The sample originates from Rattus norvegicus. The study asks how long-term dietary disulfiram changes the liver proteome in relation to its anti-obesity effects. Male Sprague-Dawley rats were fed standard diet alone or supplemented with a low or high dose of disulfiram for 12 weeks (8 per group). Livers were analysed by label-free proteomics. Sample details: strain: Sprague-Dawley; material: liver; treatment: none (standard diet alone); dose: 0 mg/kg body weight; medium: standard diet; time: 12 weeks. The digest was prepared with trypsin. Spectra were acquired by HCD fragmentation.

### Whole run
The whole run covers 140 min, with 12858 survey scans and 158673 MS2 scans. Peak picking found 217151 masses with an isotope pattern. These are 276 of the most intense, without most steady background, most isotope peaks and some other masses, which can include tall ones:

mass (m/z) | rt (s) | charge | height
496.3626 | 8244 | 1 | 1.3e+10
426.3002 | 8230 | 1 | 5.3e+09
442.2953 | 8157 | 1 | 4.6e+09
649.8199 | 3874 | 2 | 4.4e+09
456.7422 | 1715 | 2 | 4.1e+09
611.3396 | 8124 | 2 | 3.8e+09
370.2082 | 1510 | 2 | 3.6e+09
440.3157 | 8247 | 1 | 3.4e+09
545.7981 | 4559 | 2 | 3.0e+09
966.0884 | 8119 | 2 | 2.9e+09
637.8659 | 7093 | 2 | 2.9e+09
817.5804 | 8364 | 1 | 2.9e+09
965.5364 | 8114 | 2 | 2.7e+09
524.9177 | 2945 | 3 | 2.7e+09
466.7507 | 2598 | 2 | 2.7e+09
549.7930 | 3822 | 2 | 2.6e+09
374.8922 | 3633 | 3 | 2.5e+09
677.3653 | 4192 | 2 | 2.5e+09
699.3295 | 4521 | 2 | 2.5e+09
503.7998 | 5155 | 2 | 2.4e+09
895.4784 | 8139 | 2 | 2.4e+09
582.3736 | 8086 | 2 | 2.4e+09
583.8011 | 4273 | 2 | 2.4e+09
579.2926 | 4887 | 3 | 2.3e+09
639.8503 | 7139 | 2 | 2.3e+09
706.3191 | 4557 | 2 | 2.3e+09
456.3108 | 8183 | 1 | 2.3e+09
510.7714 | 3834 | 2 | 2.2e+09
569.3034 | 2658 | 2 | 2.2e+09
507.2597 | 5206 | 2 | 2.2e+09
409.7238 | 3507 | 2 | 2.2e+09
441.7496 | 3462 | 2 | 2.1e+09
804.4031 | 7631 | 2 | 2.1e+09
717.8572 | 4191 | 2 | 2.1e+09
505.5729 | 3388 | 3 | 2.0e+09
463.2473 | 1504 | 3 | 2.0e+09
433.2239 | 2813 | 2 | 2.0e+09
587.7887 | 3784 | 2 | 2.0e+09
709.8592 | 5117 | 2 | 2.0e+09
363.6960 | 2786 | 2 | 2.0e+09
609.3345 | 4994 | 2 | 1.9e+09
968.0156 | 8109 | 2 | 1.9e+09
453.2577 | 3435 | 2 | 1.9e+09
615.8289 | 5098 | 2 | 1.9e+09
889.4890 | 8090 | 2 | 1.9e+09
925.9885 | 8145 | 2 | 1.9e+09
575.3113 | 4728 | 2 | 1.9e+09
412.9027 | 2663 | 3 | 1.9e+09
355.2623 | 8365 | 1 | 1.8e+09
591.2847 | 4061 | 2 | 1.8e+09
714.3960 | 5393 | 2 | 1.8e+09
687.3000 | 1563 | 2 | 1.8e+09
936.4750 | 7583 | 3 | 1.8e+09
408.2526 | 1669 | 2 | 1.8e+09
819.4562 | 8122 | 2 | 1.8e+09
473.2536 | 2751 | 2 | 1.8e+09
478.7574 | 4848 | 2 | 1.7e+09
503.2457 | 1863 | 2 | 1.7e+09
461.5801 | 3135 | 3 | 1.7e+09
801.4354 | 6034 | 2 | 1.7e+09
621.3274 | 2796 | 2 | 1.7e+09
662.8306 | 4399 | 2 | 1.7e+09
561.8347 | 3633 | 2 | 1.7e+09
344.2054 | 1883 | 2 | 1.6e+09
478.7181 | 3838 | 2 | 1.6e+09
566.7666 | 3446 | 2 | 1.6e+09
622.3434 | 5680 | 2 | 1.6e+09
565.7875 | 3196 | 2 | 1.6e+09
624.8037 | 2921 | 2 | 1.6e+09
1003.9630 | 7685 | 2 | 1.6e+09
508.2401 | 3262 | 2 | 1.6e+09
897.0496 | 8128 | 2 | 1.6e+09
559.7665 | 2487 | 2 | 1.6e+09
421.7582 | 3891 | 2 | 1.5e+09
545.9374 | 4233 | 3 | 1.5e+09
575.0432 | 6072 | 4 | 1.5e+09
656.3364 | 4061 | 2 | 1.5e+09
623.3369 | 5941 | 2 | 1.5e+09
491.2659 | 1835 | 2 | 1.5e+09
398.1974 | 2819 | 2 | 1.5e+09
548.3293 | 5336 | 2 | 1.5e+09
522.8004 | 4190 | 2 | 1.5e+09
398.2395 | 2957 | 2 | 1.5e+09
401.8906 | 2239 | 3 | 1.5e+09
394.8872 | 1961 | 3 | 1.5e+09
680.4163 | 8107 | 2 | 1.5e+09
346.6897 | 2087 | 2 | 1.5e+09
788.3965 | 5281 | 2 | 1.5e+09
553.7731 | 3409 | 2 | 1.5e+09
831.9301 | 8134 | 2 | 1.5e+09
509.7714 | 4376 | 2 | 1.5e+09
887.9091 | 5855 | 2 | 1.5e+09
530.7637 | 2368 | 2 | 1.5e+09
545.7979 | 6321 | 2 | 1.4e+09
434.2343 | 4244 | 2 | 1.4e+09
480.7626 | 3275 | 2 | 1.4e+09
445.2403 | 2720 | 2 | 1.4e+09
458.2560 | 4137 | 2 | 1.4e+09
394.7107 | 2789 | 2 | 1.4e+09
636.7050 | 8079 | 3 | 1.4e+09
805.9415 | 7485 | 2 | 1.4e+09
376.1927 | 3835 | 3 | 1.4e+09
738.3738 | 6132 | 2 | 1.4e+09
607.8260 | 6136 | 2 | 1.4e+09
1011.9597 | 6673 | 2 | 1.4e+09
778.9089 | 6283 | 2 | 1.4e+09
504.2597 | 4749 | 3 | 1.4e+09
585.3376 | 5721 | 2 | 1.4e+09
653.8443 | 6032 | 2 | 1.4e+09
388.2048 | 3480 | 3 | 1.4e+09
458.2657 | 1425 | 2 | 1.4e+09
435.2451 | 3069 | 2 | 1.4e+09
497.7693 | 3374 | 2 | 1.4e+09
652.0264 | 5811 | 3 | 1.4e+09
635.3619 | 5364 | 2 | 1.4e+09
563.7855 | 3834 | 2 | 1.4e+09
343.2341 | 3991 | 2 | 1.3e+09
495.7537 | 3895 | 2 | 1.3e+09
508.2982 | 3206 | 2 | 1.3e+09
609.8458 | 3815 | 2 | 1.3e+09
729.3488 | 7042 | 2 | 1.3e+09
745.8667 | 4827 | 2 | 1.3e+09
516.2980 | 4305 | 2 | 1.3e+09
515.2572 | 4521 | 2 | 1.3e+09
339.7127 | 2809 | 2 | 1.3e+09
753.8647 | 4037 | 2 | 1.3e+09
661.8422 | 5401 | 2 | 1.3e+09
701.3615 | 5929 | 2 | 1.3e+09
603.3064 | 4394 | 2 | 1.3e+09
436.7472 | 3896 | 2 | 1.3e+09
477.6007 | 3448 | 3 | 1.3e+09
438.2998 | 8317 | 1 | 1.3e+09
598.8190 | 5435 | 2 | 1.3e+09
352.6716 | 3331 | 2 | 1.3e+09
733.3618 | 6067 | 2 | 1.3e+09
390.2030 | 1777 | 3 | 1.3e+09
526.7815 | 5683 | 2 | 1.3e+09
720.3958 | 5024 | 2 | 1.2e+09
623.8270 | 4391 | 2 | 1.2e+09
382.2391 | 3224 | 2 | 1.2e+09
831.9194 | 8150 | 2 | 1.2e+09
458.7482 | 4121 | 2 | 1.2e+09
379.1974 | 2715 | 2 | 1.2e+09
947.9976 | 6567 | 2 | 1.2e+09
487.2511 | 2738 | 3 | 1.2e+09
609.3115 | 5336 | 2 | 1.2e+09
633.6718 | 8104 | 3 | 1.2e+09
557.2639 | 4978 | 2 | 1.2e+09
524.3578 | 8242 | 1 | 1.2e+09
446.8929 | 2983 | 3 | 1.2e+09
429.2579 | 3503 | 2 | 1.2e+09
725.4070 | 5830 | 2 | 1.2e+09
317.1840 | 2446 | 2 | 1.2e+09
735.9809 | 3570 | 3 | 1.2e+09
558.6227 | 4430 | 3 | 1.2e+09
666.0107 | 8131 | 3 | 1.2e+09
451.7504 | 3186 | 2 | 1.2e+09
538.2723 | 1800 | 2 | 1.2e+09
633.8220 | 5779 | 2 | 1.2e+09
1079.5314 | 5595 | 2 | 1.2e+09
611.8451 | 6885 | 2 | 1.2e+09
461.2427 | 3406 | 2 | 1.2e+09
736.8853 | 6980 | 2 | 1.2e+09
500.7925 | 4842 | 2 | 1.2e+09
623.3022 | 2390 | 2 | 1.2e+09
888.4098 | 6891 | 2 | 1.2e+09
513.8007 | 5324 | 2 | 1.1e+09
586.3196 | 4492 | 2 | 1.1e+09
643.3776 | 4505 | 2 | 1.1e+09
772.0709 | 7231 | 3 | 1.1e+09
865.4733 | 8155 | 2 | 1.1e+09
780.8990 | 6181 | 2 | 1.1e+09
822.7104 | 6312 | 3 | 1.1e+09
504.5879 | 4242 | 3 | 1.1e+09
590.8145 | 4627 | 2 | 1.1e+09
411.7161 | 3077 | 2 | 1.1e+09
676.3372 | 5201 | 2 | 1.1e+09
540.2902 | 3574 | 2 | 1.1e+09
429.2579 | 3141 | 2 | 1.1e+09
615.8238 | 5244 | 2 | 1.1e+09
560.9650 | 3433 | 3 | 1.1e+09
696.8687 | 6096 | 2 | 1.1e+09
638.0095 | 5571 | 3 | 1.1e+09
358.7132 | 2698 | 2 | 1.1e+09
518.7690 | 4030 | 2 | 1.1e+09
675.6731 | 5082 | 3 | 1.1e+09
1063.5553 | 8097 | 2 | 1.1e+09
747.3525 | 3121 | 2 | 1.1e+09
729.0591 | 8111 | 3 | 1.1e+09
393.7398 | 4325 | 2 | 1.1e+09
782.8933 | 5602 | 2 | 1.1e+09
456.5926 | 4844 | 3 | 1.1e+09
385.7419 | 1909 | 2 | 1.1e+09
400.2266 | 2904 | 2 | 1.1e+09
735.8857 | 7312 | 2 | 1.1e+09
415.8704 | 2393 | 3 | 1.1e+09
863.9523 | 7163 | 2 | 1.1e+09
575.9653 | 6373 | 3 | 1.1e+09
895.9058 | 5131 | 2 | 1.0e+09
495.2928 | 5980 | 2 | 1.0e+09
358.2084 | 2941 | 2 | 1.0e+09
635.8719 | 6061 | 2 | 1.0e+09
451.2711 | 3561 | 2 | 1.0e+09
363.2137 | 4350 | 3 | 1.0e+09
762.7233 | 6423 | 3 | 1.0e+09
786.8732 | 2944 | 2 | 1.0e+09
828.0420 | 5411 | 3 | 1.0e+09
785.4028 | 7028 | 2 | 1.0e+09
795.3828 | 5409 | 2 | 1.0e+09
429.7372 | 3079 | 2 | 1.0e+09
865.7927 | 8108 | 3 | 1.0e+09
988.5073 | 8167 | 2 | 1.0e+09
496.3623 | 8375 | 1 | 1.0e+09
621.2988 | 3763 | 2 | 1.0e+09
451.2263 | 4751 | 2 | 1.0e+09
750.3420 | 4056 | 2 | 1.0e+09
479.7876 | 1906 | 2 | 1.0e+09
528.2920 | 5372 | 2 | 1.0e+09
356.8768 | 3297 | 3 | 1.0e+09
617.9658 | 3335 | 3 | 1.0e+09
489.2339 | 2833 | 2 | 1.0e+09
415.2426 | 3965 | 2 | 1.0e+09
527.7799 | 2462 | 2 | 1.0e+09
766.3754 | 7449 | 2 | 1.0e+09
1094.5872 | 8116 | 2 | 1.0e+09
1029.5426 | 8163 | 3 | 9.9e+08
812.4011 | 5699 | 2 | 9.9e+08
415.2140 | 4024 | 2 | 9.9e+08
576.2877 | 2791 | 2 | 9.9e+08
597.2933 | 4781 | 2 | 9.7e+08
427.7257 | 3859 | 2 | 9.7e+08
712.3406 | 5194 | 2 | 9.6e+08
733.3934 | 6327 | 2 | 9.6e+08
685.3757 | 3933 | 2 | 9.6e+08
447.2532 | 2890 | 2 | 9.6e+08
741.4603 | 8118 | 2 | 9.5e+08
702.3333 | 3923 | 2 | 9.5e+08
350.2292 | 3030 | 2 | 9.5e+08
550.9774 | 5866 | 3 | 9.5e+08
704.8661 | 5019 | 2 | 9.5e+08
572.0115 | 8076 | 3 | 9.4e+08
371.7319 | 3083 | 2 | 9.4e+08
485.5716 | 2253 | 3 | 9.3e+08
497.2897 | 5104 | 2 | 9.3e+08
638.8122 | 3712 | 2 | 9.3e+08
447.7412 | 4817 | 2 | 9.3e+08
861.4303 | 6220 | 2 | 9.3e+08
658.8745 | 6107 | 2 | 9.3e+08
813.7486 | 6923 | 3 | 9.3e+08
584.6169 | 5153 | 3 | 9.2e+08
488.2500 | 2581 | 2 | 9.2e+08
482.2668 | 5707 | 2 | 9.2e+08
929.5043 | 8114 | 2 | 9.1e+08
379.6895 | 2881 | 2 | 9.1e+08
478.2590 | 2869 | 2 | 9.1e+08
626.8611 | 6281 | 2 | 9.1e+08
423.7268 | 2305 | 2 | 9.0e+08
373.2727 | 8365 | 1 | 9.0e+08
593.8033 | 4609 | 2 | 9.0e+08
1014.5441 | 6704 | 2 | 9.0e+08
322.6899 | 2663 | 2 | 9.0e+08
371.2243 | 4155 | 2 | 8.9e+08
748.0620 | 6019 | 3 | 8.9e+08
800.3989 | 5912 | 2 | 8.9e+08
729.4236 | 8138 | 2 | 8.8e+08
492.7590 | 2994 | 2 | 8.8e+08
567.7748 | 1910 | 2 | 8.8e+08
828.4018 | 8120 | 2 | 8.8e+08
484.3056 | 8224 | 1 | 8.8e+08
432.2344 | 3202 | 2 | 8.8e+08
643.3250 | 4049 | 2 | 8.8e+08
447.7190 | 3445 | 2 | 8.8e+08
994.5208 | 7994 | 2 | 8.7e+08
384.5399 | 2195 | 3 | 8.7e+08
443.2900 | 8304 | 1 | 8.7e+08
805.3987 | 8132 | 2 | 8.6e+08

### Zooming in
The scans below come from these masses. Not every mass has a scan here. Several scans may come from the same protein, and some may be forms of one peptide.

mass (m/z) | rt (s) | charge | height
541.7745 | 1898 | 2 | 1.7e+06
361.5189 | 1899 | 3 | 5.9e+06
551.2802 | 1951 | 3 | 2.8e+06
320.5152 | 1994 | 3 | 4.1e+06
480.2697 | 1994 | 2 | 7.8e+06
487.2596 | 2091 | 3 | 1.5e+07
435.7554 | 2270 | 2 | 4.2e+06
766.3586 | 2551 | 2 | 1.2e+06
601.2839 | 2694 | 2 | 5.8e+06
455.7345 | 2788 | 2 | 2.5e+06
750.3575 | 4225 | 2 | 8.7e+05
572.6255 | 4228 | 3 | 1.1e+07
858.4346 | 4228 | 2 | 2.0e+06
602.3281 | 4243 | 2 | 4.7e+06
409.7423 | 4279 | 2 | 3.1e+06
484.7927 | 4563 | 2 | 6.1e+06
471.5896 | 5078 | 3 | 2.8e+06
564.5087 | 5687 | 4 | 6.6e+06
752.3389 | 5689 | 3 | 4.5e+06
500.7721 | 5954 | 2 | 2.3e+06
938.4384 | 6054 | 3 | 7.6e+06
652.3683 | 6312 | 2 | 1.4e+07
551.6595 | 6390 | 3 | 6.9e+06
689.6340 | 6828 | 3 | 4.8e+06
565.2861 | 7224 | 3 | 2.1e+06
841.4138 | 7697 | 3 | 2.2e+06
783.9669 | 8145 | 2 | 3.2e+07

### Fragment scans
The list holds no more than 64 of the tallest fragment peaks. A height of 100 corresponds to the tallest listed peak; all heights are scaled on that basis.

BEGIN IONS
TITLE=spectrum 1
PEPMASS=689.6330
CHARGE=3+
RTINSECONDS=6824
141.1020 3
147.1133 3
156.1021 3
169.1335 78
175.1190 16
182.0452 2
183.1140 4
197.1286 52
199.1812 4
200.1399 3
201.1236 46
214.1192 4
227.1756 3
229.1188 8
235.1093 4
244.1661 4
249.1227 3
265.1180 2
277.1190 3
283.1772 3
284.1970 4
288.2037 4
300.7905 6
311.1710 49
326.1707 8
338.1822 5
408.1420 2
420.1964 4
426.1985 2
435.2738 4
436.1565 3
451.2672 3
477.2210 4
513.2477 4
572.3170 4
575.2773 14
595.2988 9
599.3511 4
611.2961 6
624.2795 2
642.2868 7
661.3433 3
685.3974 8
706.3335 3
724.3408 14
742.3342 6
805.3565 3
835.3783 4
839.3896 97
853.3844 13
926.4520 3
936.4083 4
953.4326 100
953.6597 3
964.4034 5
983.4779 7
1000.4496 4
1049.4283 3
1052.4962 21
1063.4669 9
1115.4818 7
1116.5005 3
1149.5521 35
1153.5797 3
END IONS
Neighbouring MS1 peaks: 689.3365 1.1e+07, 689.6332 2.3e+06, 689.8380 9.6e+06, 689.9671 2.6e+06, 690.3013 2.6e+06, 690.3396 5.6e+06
Marked peaks: 175.1190 is y1 +R; 288.2037 is y2 +L; 435.2738 is y3 +F; 595.2988 is y4 +C[Carbamidomethyl]; 724.3408 is y5 +E; 853.3844 is y6 +E; 1000.4496 is y7 +F; 1115.4818 is y8 +D; 706.3335 is y5-18; 835.3783 is y6-18; 513.2477 is b4-18; 642.2868 is b5-18; 805.3565 is b6-18; 1049.4283 is b8-18
Putative peptide: EC[Carbamidomethyl]KIEYEDFEEC[Carbamidomethyl]FLR - high
Further peaks fit a co-eluting peptide: DIPVNPMC[Carbamidomethyl]IYR, 2+, precursor 689.33. Ions: 229.1188 is b2; 326.1707 is b3; 338.1822 is y2; 451.2672 is y3; 611.2961 is y4; 742.3342 is y5; 839.3896 is y6; 953.4326 is y7; 1052.4962 is y8; 1149.5521 is y9

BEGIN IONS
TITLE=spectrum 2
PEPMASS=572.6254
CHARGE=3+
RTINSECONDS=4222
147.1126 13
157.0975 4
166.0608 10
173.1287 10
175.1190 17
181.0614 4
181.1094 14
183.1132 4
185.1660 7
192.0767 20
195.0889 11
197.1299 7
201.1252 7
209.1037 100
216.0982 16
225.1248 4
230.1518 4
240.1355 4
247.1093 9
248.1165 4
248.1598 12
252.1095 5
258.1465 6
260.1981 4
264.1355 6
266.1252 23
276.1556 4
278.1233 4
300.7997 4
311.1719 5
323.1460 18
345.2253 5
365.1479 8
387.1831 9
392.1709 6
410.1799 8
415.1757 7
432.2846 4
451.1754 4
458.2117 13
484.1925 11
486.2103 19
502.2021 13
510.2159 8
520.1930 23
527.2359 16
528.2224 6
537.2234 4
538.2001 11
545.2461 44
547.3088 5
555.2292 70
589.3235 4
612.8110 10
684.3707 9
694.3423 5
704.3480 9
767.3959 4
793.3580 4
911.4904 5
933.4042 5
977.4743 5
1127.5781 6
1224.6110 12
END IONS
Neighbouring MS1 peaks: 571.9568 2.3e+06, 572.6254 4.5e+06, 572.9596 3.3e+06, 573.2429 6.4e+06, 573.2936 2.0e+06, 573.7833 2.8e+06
Marked peaks: 147.1126 is y1 +K; 248.1598 is y2 +T; 432.2846 is y4 +AI; 547.3088 is y5 +D; 684.3707 is y6 +H; 911.4904 is y8 +NL; 1127.5781 is y10 +SE; 1224.6110 is y11 +P; 612.8110 is y11^2; 694.3423 is y12^2 +Y; 201.1252 is b2 +LS; 230.1518 is y2-18; 183.1132 is b2-18; 311.1719 is b3-18; 173.1287 is a2
Putative peptide: LSQYPSENLHDAITK - very high

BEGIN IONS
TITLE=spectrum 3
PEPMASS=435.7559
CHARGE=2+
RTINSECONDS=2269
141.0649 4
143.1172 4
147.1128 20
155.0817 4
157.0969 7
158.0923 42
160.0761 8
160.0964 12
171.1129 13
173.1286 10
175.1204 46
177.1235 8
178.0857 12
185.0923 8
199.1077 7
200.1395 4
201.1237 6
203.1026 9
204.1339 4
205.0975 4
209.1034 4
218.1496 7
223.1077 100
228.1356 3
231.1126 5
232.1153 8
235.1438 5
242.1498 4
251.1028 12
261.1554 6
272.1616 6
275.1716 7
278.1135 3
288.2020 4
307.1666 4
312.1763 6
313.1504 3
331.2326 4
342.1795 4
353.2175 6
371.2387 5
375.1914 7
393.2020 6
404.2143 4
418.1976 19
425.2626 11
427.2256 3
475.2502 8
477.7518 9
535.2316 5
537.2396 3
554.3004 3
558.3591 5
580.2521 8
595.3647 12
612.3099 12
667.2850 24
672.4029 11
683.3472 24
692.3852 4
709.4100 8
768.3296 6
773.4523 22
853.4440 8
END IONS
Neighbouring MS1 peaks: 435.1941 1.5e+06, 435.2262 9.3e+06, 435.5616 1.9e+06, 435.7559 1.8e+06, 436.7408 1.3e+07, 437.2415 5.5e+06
Marked peaks: 147.1128 is y1 +K; 218.1496 is y2 +A; 331.2326 is y3 +L; 558.3591 is y5 +VQ; 672.4029 is y6 +N; 773.4523 is y7 +T; 199.1077 is b2 +PT; 313.1504 is b3 +N; 200.1395 is y2-18; 201.1237 is y2-17; 171.1129 is a2
Putative peptide: PTNVQLAK - moderate

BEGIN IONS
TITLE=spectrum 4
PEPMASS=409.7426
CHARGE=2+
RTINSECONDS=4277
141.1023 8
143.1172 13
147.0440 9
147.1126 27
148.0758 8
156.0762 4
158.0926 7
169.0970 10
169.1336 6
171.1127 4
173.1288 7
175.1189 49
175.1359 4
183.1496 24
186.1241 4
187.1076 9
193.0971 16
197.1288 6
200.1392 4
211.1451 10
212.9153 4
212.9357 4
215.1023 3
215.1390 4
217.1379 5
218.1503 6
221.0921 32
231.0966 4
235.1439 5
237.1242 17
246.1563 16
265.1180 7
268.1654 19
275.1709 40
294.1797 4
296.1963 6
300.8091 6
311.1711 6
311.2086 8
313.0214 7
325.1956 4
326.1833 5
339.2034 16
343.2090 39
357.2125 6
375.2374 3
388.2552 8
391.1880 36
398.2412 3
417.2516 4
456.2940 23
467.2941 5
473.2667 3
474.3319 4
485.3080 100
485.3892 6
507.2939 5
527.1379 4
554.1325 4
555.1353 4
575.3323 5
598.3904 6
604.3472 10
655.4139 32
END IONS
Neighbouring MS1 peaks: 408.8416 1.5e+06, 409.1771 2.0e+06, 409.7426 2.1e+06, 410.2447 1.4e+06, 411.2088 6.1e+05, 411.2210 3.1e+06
Marked peaks: 147.1126 is y1 +K; 218.1503 is y2 +A; 275.1709 is y3 +G; 388.2552 is y4 +I; 485.3080 is y5 +P; 598.3904 is y6 +I; 655.4139 is y7 +G; 221.0921 is b2 +YG; 200.1392 is y2-18; 193.0971 is a2; 268.1654 is internal GIP; 339.2034 is internal PIGA
Putative peptide: YGIPIGAK - very high

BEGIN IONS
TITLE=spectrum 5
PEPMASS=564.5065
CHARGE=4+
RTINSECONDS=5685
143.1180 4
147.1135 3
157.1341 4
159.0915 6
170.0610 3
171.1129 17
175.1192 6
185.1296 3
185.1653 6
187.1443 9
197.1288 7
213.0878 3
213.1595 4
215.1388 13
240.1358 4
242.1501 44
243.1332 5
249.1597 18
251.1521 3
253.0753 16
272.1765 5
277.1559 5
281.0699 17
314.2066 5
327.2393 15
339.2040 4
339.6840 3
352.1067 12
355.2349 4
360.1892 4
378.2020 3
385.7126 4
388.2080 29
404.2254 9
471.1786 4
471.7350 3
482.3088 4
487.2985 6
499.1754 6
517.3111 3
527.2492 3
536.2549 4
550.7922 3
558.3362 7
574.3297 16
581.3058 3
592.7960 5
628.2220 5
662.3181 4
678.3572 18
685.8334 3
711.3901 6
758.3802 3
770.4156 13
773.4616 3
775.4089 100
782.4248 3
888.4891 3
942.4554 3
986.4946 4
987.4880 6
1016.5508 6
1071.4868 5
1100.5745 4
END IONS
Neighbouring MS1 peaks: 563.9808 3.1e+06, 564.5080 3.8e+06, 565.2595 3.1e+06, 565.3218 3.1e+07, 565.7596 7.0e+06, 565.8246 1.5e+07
Marked peaks: 175.1192 is y1 +R; 404.2254 is y4 +GAT; 517.3111 is y5 +I; 574.3297 is y6 +G; 711.3901 is y7 +H; 782.4248 is y8 +A; 942.4554 is y9 +C[Carbamidomethyl]; 471.7350 is y9^2; 1071.4868 is y10 +E; 536.2549 is y10^2; 592.7960 is y11^2 +I; 685.8334 is y12^2 +W; 281.0699 is b2 +C[Pyro-carbamidomethyl]H; 352.1067 is b3 +A; 499.1754 is b4 +F; 628.2220 is b5 +E; 527.2492 is y10-18^2; 253.0753 is a2; 471.1786 is a4; 242.1501 is internal IGA; 159.0915 is imm. W
Putative peptide: C[Pyro-carbamidomethyl]HAFEKEWIEC[Carbamidomethyl]AHGIGATR - moderate

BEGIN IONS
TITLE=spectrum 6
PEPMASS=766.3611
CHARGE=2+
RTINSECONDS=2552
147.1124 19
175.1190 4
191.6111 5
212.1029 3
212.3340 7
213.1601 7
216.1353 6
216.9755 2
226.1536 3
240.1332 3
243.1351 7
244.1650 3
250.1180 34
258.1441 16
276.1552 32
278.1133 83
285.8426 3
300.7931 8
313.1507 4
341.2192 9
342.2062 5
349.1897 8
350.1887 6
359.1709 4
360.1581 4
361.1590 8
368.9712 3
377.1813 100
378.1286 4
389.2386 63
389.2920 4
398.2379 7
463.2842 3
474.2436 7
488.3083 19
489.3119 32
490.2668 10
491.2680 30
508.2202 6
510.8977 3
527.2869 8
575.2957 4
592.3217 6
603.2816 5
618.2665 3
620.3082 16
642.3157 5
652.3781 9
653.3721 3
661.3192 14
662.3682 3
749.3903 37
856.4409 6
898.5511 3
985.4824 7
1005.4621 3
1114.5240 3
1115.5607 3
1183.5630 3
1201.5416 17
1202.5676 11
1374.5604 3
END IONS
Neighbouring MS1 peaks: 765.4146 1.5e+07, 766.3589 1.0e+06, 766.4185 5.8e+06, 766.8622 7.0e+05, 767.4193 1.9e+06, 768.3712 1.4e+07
Marked peaks: 147.1124 is y1 +K; 244.1650 is y2 +P; 341.2192 is y3 +P; 398.2379 is y4 +G; 527.2869 is y5 +E; 642.3157 is y6 +D; 856.4409 is y8 +TL; 985.4824 is y9 +E; 1114.5240 is y10 +E; 1201.5416 is y11 +S; 226.1536 is y2-18; 313.1507 is b3-18
Putative peptide: DSKSEETLDEGPPK - high

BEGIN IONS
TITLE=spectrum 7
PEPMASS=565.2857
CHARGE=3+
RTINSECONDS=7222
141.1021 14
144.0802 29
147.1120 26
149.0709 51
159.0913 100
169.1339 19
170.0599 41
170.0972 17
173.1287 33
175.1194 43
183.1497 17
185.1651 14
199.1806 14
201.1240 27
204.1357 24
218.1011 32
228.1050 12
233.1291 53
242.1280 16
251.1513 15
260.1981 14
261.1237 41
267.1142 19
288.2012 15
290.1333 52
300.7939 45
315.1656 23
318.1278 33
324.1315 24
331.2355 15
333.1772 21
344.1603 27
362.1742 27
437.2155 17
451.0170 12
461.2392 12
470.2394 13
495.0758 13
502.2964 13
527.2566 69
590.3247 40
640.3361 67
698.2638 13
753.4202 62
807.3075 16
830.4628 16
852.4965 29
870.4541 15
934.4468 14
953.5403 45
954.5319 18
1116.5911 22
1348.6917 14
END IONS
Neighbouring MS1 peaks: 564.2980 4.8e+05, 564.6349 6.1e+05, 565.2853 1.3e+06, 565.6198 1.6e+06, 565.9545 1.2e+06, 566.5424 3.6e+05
Marked peaks: 147.1120 is y1 +K; 204.1357 is y2 +G; 333.1772 is y3 +E; 470.2394 is y4 +H; 527.2566 is y5 +G; 640.3361 is y6 +L; 753.4202 is y7 +L; 852.4965 is y8 +V; 953.5403 is y9 +T; 1116.5911 is y10 +Y; 318.1278 is b2 +WM; 315.1656 is y3-18; 290.1333 is a2; 324.1315 is internal GHE; 437.2155 is internal LGHE; 461.2392 is internal PYTV; 159.0913 is imm. W
Putative peptide: WMYPYTVLLGHEGK - very high

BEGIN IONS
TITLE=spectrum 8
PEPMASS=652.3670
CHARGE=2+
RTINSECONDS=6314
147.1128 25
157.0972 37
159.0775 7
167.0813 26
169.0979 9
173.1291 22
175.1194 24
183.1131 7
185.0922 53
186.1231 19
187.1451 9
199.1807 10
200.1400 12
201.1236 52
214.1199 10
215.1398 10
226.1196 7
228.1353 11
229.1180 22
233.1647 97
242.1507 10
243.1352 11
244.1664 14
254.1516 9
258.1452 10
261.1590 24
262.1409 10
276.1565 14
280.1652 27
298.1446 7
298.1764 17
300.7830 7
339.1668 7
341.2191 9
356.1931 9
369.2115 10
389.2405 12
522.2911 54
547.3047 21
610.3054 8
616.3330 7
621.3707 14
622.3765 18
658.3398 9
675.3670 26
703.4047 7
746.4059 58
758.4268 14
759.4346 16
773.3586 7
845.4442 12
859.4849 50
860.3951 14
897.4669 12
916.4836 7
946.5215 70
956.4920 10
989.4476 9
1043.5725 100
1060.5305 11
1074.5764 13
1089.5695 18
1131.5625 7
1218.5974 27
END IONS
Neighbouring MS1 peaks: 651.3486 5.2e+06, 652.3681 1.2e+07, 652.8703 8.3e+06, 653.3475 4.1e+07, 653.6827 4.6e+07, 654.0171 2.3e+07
Marked peaks: 147.1128 is y1 +K; 276.1565 is y2 +E; 389.2405 is y3 +L; 547.3047 is y5 +SA; 675.3670 is y6 +Q; 746.4059 is y7 +A; 859.4849 is y8 +L; 946.5215 is y9 +S; 1043.5725 is y10 +P; 522.2911 is y10^2; 261.1590 is b2 +FL; 258.1452 is y2-18; 658.3398 is y6-17; 233.1647 is a2; 157.0972 is internal PS-28; 159.0775 is internal SA; 167.0813 is internal PS-18; 173.1291 is internal SL-28; 183.1131 is internal SL-18; 185.0922 is internal PS; 201.1236 is internal SL; 215.1398 is internal LE-28; 243.1352 is internal LE; 280.1652 is internal LPS-18; 298.1764 is internal LPS; 369.2115 is internal PSLA
Putative peptide: FLPSLAQSALEK - very high

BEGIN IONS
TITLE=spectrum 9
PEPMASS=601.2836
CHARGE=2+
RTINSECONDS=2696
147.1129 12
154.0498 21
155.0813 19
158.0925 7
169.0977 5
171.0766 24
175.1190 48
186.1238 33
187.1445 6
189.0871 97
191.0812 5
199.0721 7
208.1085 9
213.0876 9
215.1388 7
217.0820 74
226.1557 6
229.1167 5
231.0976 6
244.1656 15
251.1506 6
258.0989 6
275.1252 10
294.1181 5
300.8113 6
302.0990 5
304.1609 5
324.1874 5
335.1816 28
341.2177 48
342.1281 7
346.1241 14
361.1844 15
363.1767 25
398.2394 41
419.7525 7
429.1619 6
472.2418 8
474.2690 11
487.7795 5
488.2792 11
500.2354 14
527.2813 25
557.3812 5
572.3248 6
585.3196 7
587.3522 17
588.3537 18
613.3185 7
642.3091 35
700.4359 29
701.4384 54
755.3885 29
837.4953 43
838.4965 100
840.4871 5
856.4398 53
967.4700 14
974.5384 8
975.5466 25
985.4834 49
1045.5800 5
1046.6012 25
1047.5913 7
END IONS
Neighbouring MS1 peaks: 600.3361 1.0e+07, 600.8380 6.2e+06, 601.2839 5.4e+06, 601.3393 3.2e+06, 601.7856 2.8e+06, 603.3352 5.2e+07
Against scan 6, the neutral mass is about 330.15 Da lighter. Recurring here: scan 6's y1, y2, y3, y4, y5, y6, y8 and y9.
Marked peaks: 147.1129 is y1 +K; 244.1656 is y2 +P; 341.2177 is y3 +P; 398.2394 is y4 +G; 527.2813 is y5 +E; 642.3091 is y6 +D; 755.3885 is y7 +L; 856.4398 is y8 +T; 985.4834 is y9 +E; 217.0820 is b2 +SE; 346.1241 is b3 +E; 226.1557 is y2-18; 324.1874 is y3-17; 967.4700 is y9-18; 199.0721 is b2-18; 429.1619 is b4-18; 189.0871 is a2; 187.1445 is internal TL-28; 213.0876 is internal ET-18; 215.1388 is internal TL; 229.1167 is internal LD; 231.0976 is internal ET; 302.0990 is internal DEG
Putative peptide: SEETLDEGPPK - very high
Further peaks fit a co-eluting peptide: GPAHHLLLGER, 2+, precursor 600.34. Ions: 155.0813 is b2; 175.1190 is y1; 304.1609 is y2; 361.1844 is y3; 363.1767 is b4; 474.2690 is y4; 500.2354 is b5; 587.3522 is y5; 613.3185 is b6; 700.4359 is y6; 837.4953 is y7

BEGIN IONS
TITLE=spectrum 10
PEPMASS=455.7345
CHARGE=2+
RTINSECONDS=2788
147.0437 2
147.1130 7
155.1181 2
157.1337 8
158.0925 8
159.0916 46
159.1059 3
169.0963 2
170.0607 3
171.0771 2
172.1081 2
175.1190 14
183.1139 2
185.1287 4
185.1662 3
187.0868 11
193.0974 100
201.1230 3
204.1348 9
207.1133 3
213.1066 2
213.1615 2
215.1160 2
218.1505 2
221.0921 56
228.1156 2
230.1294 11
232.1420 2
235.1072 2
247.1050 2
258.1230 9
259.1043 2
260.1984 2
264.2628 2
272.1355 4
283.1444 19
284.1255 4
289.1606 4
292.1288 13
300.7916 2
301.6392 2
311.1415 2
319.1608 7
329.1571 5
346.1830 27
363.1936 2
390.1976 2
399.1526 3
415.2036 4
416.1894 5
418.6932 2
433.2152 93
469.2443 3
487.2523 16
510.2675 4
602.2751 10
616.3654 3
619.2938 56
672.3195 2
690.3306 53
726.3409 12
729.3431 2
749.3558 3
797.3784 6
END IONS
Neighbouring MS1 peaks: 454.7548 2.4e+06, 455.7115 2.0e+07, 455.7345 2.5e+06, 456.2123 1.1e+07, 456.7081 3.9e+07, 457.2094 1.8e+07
Marked peaks: 175.1190 is y1 +R; 510.2675 is y4 +FST; 726.3409 is y6 +SE; 797.3784 is y7 +A; 185.1287 is b2 +LA; 158.0925 is y1-17; 157.1337 is a2
Putative peptide: LASEFSTR - high
Further peaks fit a co-eluting peptide: GYAWSGGGR, 2+, precursor 455.71. Ions: 221.0921 is b2; 232.1420 is y2; 289.1606 is y3; 292.1288 is b3; 346.1830 is y4; 433.2152 is y5; 619.2938 is y6; 690.3306 is y7

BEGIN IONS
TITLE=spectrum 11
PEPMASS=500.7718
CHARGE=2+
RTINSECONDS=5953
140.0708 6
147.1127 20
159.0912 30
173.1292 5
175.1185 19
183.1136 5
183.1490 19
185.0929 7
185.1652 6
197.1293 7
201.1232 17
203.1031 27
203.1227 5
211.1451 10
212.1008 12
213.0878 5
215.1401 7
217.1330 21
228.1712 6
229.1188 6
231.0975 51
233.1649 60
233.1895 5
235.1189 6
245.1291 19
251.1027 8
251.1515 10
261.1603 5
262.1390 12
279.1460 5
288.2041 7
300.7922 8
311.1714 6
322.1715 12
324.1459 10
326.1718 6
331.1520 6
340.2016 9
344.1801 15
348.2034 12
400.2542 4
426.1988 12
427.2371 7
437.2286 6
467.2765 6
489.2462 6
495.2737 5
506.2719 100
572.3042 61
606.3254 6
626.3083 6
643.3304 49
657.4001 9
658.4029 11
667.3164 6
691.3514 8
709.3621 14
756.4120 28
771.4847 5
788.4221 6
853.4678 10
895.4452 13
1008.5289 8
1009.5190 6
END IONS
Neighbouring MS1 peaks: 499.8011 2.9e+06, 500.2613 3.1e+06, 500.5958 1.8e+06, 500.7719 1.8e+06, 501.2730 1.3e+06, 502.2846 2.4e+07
Marked peaks: 175.1185 is y1 +R; 506.2719 is y4 +PSF; 643.3304 is y5 +H; 322.1715 is y5^2; 756.4120 is y6 +I; 853.4678 is y7 +P; 427.2371 is y7^2; 245.1291 is b2 +FP; 495.2737 is b4 +IH; 489.2462 is y4-17; 626.3083 is y5-17; 340.2016 is b3-18; 217.1330 is a2; 467.2765 is a4; 348.2034 is internal PIH
Putative peptide: FPIHPSFR - very high

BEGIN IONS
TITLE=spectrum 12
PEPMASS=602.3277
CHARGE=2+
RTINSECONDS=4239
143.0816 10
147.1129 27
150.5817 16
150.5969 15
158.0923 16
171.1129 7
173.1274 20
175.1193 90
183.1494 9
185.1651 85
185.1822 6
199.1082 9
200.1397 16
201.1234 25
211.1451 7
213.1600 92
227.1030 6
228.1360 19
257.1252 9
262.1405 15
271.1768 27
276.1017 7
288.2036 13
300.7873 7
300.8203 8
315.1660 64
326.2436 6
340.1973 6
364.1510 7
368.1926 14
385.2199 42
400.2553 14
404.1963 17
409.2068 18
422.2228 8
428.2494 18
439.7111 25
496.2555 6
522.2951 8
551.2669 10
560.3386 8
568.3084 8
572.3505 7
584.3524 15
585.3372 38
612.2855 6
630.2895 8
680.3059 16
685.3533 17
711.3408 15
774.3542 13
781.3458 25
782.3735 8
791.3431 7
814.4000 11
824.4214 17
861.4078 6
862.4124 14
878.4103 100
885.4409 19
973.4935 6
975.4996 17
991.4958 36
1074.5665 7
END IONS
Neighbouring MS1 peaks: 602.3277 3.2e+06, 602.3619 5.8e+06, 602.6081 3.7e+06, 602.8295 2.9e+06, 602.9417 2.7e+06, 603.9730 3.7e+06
Marked peaks: 147.1129 is y1 +K; 422.2228 is y4 +STS; 551.2669 is y5 +E; 680.3059 is y6 +E; 878.4103 is y8 +PT; 439.7111 is y8^2; 991.4958 is y9 +L; 496.2555 is y9^2; 213.1600 is b2 +LV; 326.2436 is b3 +L; 973.4935 is y9-18; 185.1651 is a2
Putative peptide: LVLPTEESTSK - very high

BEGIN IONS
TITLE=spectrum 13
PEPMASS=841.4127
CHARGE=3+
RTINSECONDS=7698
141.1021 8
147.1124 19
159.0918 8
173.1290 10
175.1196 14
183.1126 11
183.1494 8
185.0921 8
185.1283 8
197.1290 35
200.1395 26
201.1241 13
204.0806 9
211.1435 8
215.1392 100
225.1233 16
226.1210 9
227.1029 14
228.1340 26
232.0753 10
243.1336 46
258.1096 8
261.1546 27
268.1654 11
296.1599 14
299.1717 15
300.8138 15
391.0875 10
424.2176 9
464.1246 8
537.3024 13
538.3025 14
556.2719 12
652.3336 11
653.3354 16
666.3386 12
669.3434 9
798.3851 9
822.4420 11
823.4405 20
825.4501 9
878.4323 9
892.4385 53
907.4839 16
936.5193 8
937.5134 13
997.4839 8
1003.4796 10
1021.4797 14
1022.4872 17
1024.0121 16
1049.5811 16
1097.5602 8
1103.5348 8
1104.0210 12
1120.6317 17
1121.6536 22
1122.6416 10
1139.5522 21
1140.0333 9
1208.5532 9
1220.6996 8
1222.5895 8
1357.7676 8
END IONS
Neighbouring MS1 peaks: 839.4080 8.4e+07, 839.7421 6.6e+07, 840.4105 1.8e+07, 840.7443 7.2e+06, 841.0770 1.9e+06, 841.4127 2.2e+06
Marked peaks: 147.1124 is y1 +K; 424.2176 is y3 +NY; 666.3386 is y5 +LE; 892.4385 is y7 +PE; 1021.4797 is y8 +E; 228.1340 is b2 +NL; 299.1717 is b3 +A; 556.2719 is b6 +DAA; 1003.4796 is y8-18; 652.3336 is b7-17; 200.1395 is a2; 258.1096 is internal ADA; 653.3354 is b7-17 iso1; 1022.4872 is y8 iso1
Putative peptide: NLADAAIEINADSSLEPELENYK with an M+3 precursor - high

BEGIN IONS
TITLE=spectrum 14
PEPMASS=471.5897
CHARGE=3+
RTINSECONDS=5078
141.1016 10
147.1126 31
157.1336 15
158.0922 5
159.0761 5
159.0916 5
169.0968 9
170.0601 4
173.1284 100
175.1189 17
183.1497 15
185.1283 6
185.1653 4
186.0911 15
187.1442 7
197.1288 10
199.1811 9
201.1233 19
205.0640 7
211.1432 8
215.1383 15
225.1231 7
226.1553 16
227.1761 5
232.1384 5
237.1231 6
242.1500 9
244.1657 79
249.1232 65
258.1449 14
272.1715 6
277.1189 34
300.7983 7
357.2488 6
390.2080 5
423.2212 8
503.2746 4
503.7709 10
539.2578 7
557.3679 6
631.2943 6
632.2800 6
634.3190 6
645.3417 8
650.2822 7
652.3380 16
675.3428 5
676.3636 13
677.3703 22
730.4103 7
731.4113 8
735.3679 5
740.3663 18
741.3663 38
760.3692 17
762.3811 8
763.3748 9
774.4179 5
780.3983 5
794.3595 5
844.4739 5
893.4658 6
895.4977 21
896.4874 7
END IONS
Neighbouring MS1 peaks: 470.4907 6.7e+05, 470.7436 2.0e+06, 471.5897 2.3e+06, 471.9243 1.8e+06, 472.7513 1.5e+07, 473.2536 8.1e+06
Marked peaks: 147.1126 is y1 +K; 244.1657 is y2 +P; 357.2488 is y3 +L; 557.3679 is y5 +SL; 895.4977 is y9; 277.1189 is b2 +FE; 390.2080 is b3 +L; 226.1553 is y2-18; 503.2746 is y10-18^2; 503.7709 is y10-17^2; 249.1232 is a2
Putative peptide: FELQGSGHSLLPK - very high

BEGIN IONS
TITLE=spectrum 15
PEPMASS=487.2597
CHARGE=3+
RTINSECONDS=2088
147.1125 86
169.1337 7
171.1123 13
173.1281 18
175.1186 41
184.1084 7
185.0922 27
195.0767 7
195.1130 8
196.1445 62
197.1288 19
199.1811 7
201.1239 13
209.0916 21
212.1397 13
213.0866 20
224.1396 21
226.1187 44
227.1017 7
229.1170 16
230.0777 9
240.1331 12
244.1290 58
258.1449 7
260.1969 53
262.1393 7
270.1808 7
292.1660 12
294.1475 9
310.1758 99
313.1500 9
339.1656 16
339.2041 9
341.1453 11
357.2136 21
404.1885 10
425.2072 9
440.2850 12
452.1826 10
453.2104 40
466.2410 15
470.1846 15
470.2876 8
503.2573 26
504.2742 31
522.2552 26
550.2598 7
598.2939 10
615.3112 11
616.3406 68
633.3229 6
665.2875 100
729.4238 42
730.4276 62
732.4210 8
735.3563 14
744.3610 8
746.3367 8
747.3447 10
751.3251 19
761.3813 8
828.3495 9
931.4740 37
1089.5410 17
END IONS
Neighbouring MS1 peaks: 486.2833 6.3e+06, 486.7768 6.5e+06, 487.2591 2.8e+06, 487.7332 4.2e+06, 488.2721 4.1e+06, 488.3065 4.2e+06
Marked peaks: 147.1125 is y1 +K; 598.2939 is y5; 735.3563 is y6 +H; 931.4740 is y8 +PV; 466.2410 is y8^2; 1089.5410 is y10 +SA; 171.1123 is b2 +IG; 258.1449 is y2-18
Putative peptide: IGTVSAPVHNAHEK - high

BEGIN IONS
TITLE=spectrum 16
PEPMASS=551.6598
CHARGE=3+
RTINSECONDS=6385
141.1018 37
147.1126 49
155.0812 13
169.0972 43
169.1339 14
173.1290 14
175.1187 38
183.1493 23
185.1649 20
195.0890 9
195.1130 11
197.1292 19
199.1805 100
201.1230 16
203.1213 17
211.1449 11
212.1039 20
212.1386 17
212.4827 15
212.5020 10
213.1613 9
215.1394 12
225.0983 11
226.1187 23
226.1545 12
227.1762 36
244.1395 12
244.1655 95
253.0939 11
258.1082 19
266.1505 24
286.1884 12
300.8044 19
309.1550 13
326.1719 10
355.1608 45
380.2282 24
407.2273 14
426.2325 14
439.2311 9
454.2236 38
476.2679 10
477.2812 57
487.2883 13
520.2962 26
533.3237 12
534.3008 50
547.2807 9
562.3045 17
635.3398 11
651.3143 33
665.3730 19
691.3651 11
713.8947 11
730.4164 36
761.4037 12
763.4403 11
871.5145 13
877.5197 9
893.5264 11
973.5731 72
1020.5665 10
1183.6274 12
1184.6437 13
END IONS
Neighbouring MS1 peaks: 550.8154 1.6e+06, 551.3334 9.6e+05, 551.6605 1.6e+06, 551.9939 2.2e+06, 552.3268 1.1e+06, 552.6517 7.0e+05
Marked peaks: 147.1126 is y1 +K; 244.1655 is y2 +P; 407.2273 is y3 +Y; 635.3398 is y5 +DI; 763.4403 is y6 +K; 973.5731 is y8 +PL; 487.2883 is y8^2; 665.3730 is y12^2; 713.8947 is y13^2 +P; 476.2679 is y13^3; 227.1762 is b2 +IL; 226.1545 is y2-18; 1184.6437 is y10-17; 199.1805 is a2; 226.1187 is internal PAG; 258.1082 is internal AGE; 326.1719 is internal EVP; 355.1608 is internal PAGE; 730.4164 is internal PLKDIY
Putative peptide: ILPAGEVPLKDIYPK - very high

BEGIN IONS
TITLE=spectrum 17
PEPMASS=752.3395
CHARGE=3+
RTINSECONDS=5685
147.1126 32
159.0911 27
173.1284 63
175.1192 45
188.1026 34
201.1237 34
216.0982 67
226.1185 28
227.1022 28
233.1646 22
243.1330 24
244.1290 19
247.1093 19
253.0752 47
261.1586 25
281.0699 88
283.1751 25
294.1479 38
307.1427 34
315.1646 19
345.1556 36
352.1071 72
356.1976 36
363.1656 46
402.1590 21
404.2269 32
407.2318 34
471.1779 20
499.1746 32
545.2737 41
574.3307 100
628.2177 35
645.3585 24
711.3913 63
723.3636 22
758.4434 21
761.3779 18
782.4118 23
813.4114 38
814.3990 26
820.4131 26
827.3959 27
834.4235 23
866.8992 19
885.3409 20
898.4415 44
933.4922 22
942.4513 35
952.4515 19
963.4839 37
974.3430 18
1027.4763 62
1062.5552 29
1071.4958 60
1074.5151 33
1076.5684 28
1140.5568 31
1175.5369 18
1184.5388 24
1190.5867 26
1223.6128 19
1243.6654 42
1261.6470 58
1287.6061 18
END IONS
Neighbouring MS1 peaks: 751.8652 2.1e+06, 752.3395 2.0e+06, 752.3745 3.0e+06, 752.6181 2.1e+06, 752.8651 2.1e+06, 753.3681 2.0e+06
Marked peaks: 175.1192 is y1 +R; 404.2269 is y4 +GAT; 574.3307 is y6 +GI; 711.3913 is y7 +H; 356.1976 is y7^2; 782.4118 is y8 +A; 942.4513 is y9 +C[Carbamidomethyl]; 1071.4958 is y10 +E; 814.3990 is y14^2; 952.4515 is y16^2 +FE; 281.0699 is b2 +C[Pyro-carbamidomethyl]H; 352.1071 is b3 +A; 499.1746 is b4 +F; 628.2177 is b5 +E; 885.3409 is b7 +KE; 1184.5388 is b9 +WI; 253.0752 is a2; 471.1779 is a4; 159.0911 is imm. W
Putative peptide: C[Pyro-carbamidomethyl]HAFEKEWIEC[Carbamidomethyl]AHGIGATR - moderate

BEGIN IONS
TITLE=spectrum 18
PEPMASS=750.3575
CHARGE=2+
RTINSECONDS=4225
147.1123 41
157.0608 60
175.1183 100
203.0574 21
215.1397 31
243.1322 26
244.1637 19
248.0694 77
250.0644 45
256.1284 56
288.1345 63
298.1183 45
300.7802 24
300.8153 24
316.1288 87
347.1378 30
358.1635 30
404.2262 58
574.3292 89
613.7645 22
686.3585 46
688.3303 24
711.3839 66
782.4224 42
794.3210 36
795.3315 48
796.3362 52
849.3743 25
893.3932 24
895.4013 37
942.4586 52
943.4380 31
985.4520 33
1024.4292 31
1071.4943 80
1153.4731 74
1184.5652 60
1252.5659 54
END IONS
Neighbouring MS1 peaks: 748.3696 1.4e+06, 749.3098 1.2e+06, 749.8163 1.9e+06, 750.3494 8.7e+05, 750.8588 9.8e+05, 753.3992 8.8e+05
Marked peaks: 175.1183 is y1 +R; 404.2262 is y4 +GAT; 574.3292 is y6 +GI; 711.3839 is y7 +H; 782.4224 is y8 +A; 942.4586 is y9 +C[Carbamidomethyl]; 1071.4943 is y10 +E; 1184.5652 is y11 +I; 316.1288 is b2 +EW; 298.1183 is b2-18; 288.1345 is a2; 215.1397 is internal IE-28; 243.1322 is internal IE
Putative peptide: EWIEC[Carbamidomethyl]AHGIGATR - very high

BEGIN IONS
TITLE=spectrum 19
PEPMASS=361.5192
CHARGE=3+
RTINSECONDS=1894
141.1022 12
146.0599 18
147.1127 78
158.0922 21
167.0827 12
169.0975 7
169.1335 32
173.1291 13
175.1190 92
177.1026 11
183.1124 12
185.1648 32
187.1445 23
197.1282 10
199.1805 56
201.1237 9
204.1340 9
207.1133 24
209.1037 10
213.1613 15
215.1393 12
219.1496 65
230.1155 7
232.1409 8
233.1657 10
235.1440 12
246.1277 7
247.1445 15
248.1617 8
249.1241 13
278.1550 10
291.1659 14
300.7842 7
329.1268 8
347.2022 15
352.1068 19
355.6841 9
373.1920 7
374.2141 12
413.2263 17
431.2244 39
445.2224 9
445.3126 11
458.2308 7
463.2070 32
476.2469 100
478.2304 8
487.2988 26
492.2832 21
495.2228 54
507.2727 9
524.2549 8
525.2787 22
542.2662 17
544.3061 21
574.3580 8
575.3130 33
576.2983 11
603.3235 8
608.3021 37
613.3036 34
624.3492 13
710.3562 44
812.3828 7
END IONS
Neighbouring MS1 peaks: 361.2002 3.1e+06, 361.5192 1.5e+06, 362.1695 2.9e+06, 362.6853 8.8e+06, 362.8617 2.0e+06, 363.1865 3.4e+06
Marked peaks: 175.1190 is y1 +R; 413.2263 is y3 +TH; 207.1133 is y3^2; 542.2662 is y4 +E; 613.3036 is y5 +A; 710.3562 is y6 +P; 355.6841 is y6^2; 213.1613 is b2 +VL; 373.1920 is b3 +C[Carbamidomethyl]; 158.0922 is y1-17; 524.2549 is y4-18; 185.1648 is a2; 329.1268 is internal C[Carbamidomethyl]PA
Putative peptide: VLC[Carbamidomethyl]PAETHR - very high

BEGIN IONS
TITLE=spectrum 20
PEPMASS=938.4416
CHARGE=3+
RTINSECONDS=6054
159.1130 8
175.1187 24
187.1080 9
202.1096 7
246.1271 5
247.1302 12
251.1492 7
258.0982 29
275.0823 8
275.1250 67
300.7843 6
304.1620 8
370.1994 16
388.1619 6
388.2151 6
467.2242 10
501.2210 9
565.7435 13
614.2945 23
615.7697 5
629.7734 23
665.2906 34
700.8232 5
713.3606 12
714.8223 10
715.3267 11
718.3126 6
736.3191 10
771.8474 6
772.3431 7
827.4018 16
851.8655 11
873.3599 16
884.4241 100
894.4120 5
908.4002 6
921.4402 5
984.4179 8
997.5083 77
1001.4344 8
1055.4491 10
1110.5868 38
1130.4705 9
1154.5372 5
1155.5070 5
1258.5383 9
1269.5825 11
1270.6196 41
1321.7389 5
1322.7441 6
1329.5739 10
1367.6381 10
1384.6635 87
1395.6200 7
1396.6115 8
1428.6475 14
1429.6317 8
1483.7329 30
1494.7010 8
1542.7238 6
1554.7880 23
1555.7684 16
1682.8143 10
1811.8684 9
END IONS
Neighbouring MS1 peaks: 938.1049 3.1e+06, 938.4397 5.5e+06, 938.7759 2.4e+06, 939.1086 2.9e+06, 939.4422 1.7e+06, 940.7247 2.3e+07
Marked peaks: -
Putative peptide: unassigned

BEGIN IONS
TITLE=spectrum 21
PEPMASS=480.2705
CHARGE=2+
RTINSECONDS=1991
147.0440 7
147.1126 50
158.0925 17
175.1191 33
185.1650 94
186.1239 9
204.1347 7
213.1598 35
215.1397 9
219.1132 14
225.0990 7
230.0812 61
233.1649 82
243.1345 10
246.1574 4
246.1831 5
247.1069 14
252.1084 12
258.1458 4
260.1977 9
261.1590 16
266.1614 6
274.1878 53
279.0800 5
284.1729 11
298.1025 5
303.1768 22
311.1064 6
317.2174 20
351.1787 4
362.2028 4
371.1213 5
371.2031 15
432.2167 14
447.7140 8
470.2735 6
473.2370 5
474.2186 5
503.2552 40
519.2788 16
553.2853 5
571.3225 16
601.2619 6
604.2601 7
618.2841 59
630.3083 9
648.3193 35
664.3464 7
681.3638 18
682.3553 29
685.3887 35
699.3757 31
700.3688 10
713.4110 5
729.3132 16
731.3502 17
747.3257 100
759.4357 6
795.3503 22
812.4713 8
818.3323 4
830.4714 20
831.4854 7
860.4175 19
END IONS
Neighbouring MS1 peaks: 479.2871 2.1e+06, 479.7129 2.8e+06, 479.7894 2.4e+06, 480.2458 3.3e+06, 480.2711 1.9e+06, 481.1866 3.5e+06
Marked peaks: 147.1126 is y1 +K; 284.1729 is y2 +H; 371.2031 is y3 +S; 470.2735 is y4 +V; 571.3225 is y5 +T; 699.3757 is y6 +Q; 812.4713 is y7 +I; 261.1590 is b2 +FI; 266.1614 is y2-18; 681.3638 is y6-18; 682.3553 is y6-17; 473.2370 is b4-17; 233.1649 is a2
Putative peptide: FIQTVSHK - very high
Further peaks fit a co-eluting peptide: VLEDAEQR, 2+, precursor 480.25. Ions: 175.1191 is y1; 213.1598 is b2; 303.1768 is y2; 503.2552 is y4; 618.2841 is y5; 747.3257 is y6; 860.4175 is y7

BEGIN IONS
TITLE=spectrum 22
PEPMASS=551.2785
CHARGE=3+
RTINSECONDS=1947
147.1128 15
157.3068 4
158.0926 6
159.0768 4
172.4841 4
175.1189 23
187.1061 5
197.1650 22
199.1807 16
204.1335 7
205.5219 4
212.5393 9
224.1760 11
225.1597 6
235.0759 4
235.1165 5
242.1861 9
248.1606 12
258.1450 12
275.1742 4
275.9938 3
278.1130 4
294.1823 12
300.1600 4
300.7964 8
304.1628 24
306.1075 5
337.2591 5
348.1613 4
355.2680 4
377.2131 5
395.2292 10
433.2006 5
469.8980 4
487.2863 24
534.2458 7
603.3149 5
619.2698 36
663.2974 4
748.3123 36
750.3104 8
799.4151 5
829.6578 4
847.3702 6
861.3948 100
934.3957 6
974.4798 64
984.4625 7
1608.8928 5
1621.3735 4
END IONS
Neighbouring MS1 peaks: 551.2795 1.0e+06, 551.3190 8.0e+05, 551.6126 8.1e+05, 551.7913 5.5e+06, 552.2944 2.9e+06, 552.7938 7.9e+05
Marked peaks: 175.1189 is y1 +R; 534.2458 is y4 +C[Carbamidomethyl]AQ; 663.2974 is y5 +E; 750.3104 is y6 +S; 847.3702 is y7 +P; 934.3957 is y8 +S; 355.2680 is b3 +LLK; 158.0926 is y1-17; 337.2591 is b3-18; 199.1807 is a2
Putative peptide: LLKPHESPSEC[Carbamidomethyl]AQR - moderate; or LKLPHESPSEC[Carbamidomethyl]AQR - very low
The order of two neighbouring residues is in doubt.

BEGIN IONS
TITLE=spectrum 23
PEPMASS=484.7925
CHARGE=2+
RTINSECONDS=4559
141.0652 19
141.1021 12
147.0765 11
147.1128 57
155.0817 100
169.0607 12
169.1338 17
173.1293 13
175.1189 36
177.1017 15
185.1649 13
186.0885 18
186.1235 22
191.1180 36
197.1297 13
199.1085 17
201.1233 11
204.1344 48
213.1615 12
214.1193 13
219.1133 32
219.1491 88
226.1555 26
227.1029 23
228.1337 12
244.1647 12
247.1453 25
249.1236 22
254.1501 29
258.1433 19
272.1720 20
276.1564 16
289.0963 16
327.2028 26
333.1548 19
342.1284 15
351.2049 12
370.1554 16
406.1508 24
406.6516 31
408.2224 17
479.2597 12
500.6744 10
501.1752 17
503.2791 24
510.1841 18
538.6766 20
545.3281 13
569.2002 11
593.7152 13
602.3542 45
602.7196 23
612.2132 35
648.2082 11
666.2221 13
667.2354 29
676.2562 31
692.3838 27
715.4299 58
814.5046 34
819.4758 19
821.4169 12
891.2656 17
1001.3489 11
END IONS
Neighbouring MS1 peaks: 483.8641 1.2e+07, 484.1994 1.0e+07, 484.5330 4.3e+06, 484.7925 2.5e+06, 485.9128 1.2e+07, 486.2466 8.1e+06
Marked peaks: 147.1128 is y1 +K; 276.1564 is y2 +E; 503.2791 is y4 +NI; 602.3542 is y5 +V; 715.4299 is y6 +L; 814.5046 is y7 +V; 155.0817 is b2 +GP; 254.1501 is b3 +V; 258.1433 is y2-18; 226.1555 is a3; 327.2028 is internal LVN
Putative peptide: GPVLVNIEK - very high

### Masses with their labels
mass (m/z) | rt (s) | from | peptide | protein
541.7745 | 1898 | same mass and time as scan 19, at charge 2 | VLC[Carbamidomethyl]PAETHR | Vwa8
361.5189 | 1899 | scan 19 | VLC[Carbamidomethyl]PAETHR | Vwa8
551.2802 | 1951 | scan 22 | LLKPHESPSEC[Carbamidomethyl]AQR (uncertain) | Albfm1, if the peptide is right
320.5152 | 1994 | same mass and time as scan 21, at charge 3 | FIQTVSHK | Vwa8
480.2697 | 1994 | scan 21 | FIQTVSHK | Vwa8
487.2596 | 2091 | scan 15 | IGTVSAPVHNAHEK | Vwa8
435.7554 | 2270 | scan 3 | PTNVQLAK (uncertain) | Vwa8, if the peptide is right
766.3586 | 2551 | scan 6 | DSKSEETLDEGPPK | Fkbp3
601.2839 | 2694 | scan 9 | SEETLDEGPPK | Fkbp3
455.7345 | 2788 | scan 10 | LASEFSTR | Irf2bp2
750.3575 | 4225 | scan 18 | EWIEC[Carbamidomethyl]AHGIGATR | NADH dehydrogenase [ubiquinone] iron-sulfur protein 5 (A6IS32)
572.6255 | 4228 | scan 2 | LSQYPSENLHDAITK | Vwa8
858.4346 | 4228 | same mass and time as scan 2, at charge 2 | LSQYPSENLHDAITK | Vwa8
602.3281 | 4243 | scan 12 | LVLPTEESTSK | Vwa8
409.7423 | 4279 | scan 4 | YGIPIGAK | Vwa8
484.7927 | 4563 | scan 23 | GPVLVNIEK | Vwa8
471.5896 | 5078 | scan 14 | FELQGSGHSLLPK | Vwa8
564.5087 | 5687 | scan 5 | C[Pyro-carbamidomethyl]HAFEKEWIEC[Carbamidomethyl]AHGIGATR (uncertain) | NADH dehydrogenase [ubiquinone] iron-sulfur protein 5 (A6IS32), if the peptide is right
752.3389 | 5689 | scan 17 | C[Pyro-carbamidomethyl]HAFEKEWIEC[Carbamidomethyl]AHGIGATR (uncertain) | NADH dehydrogenase [ubiquinone] iron-sulfur protein 5 (A6IS32), if the peptide is right
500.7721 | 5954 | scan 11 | FPIHPSFR | Vwa8
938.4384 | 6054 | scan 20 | not assigned | -
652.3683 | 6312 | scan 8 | FLPSLAQSALEK | Vwa8
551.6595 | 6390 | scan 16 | ILPAGEVPLKDIYPK | Vwa8
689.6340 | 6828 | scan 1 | EC[Carbamidomethyl]KIEYEDFEEC[Carbamidomethyl]FLR | NADH dehydrogenase [ubiquinone] iron-sulfur protein 5 (A6IS32)
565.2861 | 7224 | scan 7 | WMYPYTVLLGHEGK | Vwa8
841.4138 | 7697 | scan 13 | NLADAAIEINADSSLEPELENYK with an M+3 precursor | Vwa8
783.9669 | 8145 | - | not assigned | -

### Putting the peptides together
- Scans 1 and 18: 2 peptides of NADH dehydrogenase [ubiquinone] iron-sulfur protein 5 (rCG_31129, A6IS32). These scans cover residues 79-91 and 95-109 of its 146 residues. Scans 5 and 17 may belong here too.
- Scans 2, 4, 7, 8, 11, 12, 13, 14, 15, 16, 19, 21 and 23: 13 peptides of von Willebrand factor A domain-containing protein 8 (Vwa8, A0A0G2K3W1). These scans cover residues 338-351, 361-373, 420-427, 569-576, 668-682, 688-722, 732-745, 1022-1029, 1062-1070, 1075-1083, 1204-1214 and 1427-1441 of its 1905 residues. Scan 3 may belong here too.
- Scans 6 and 9: 2 peptides of peptidylprolyl isomerase (Fkbp3, A6HBS9). These scans cover residues 97-110 of its 224 residues.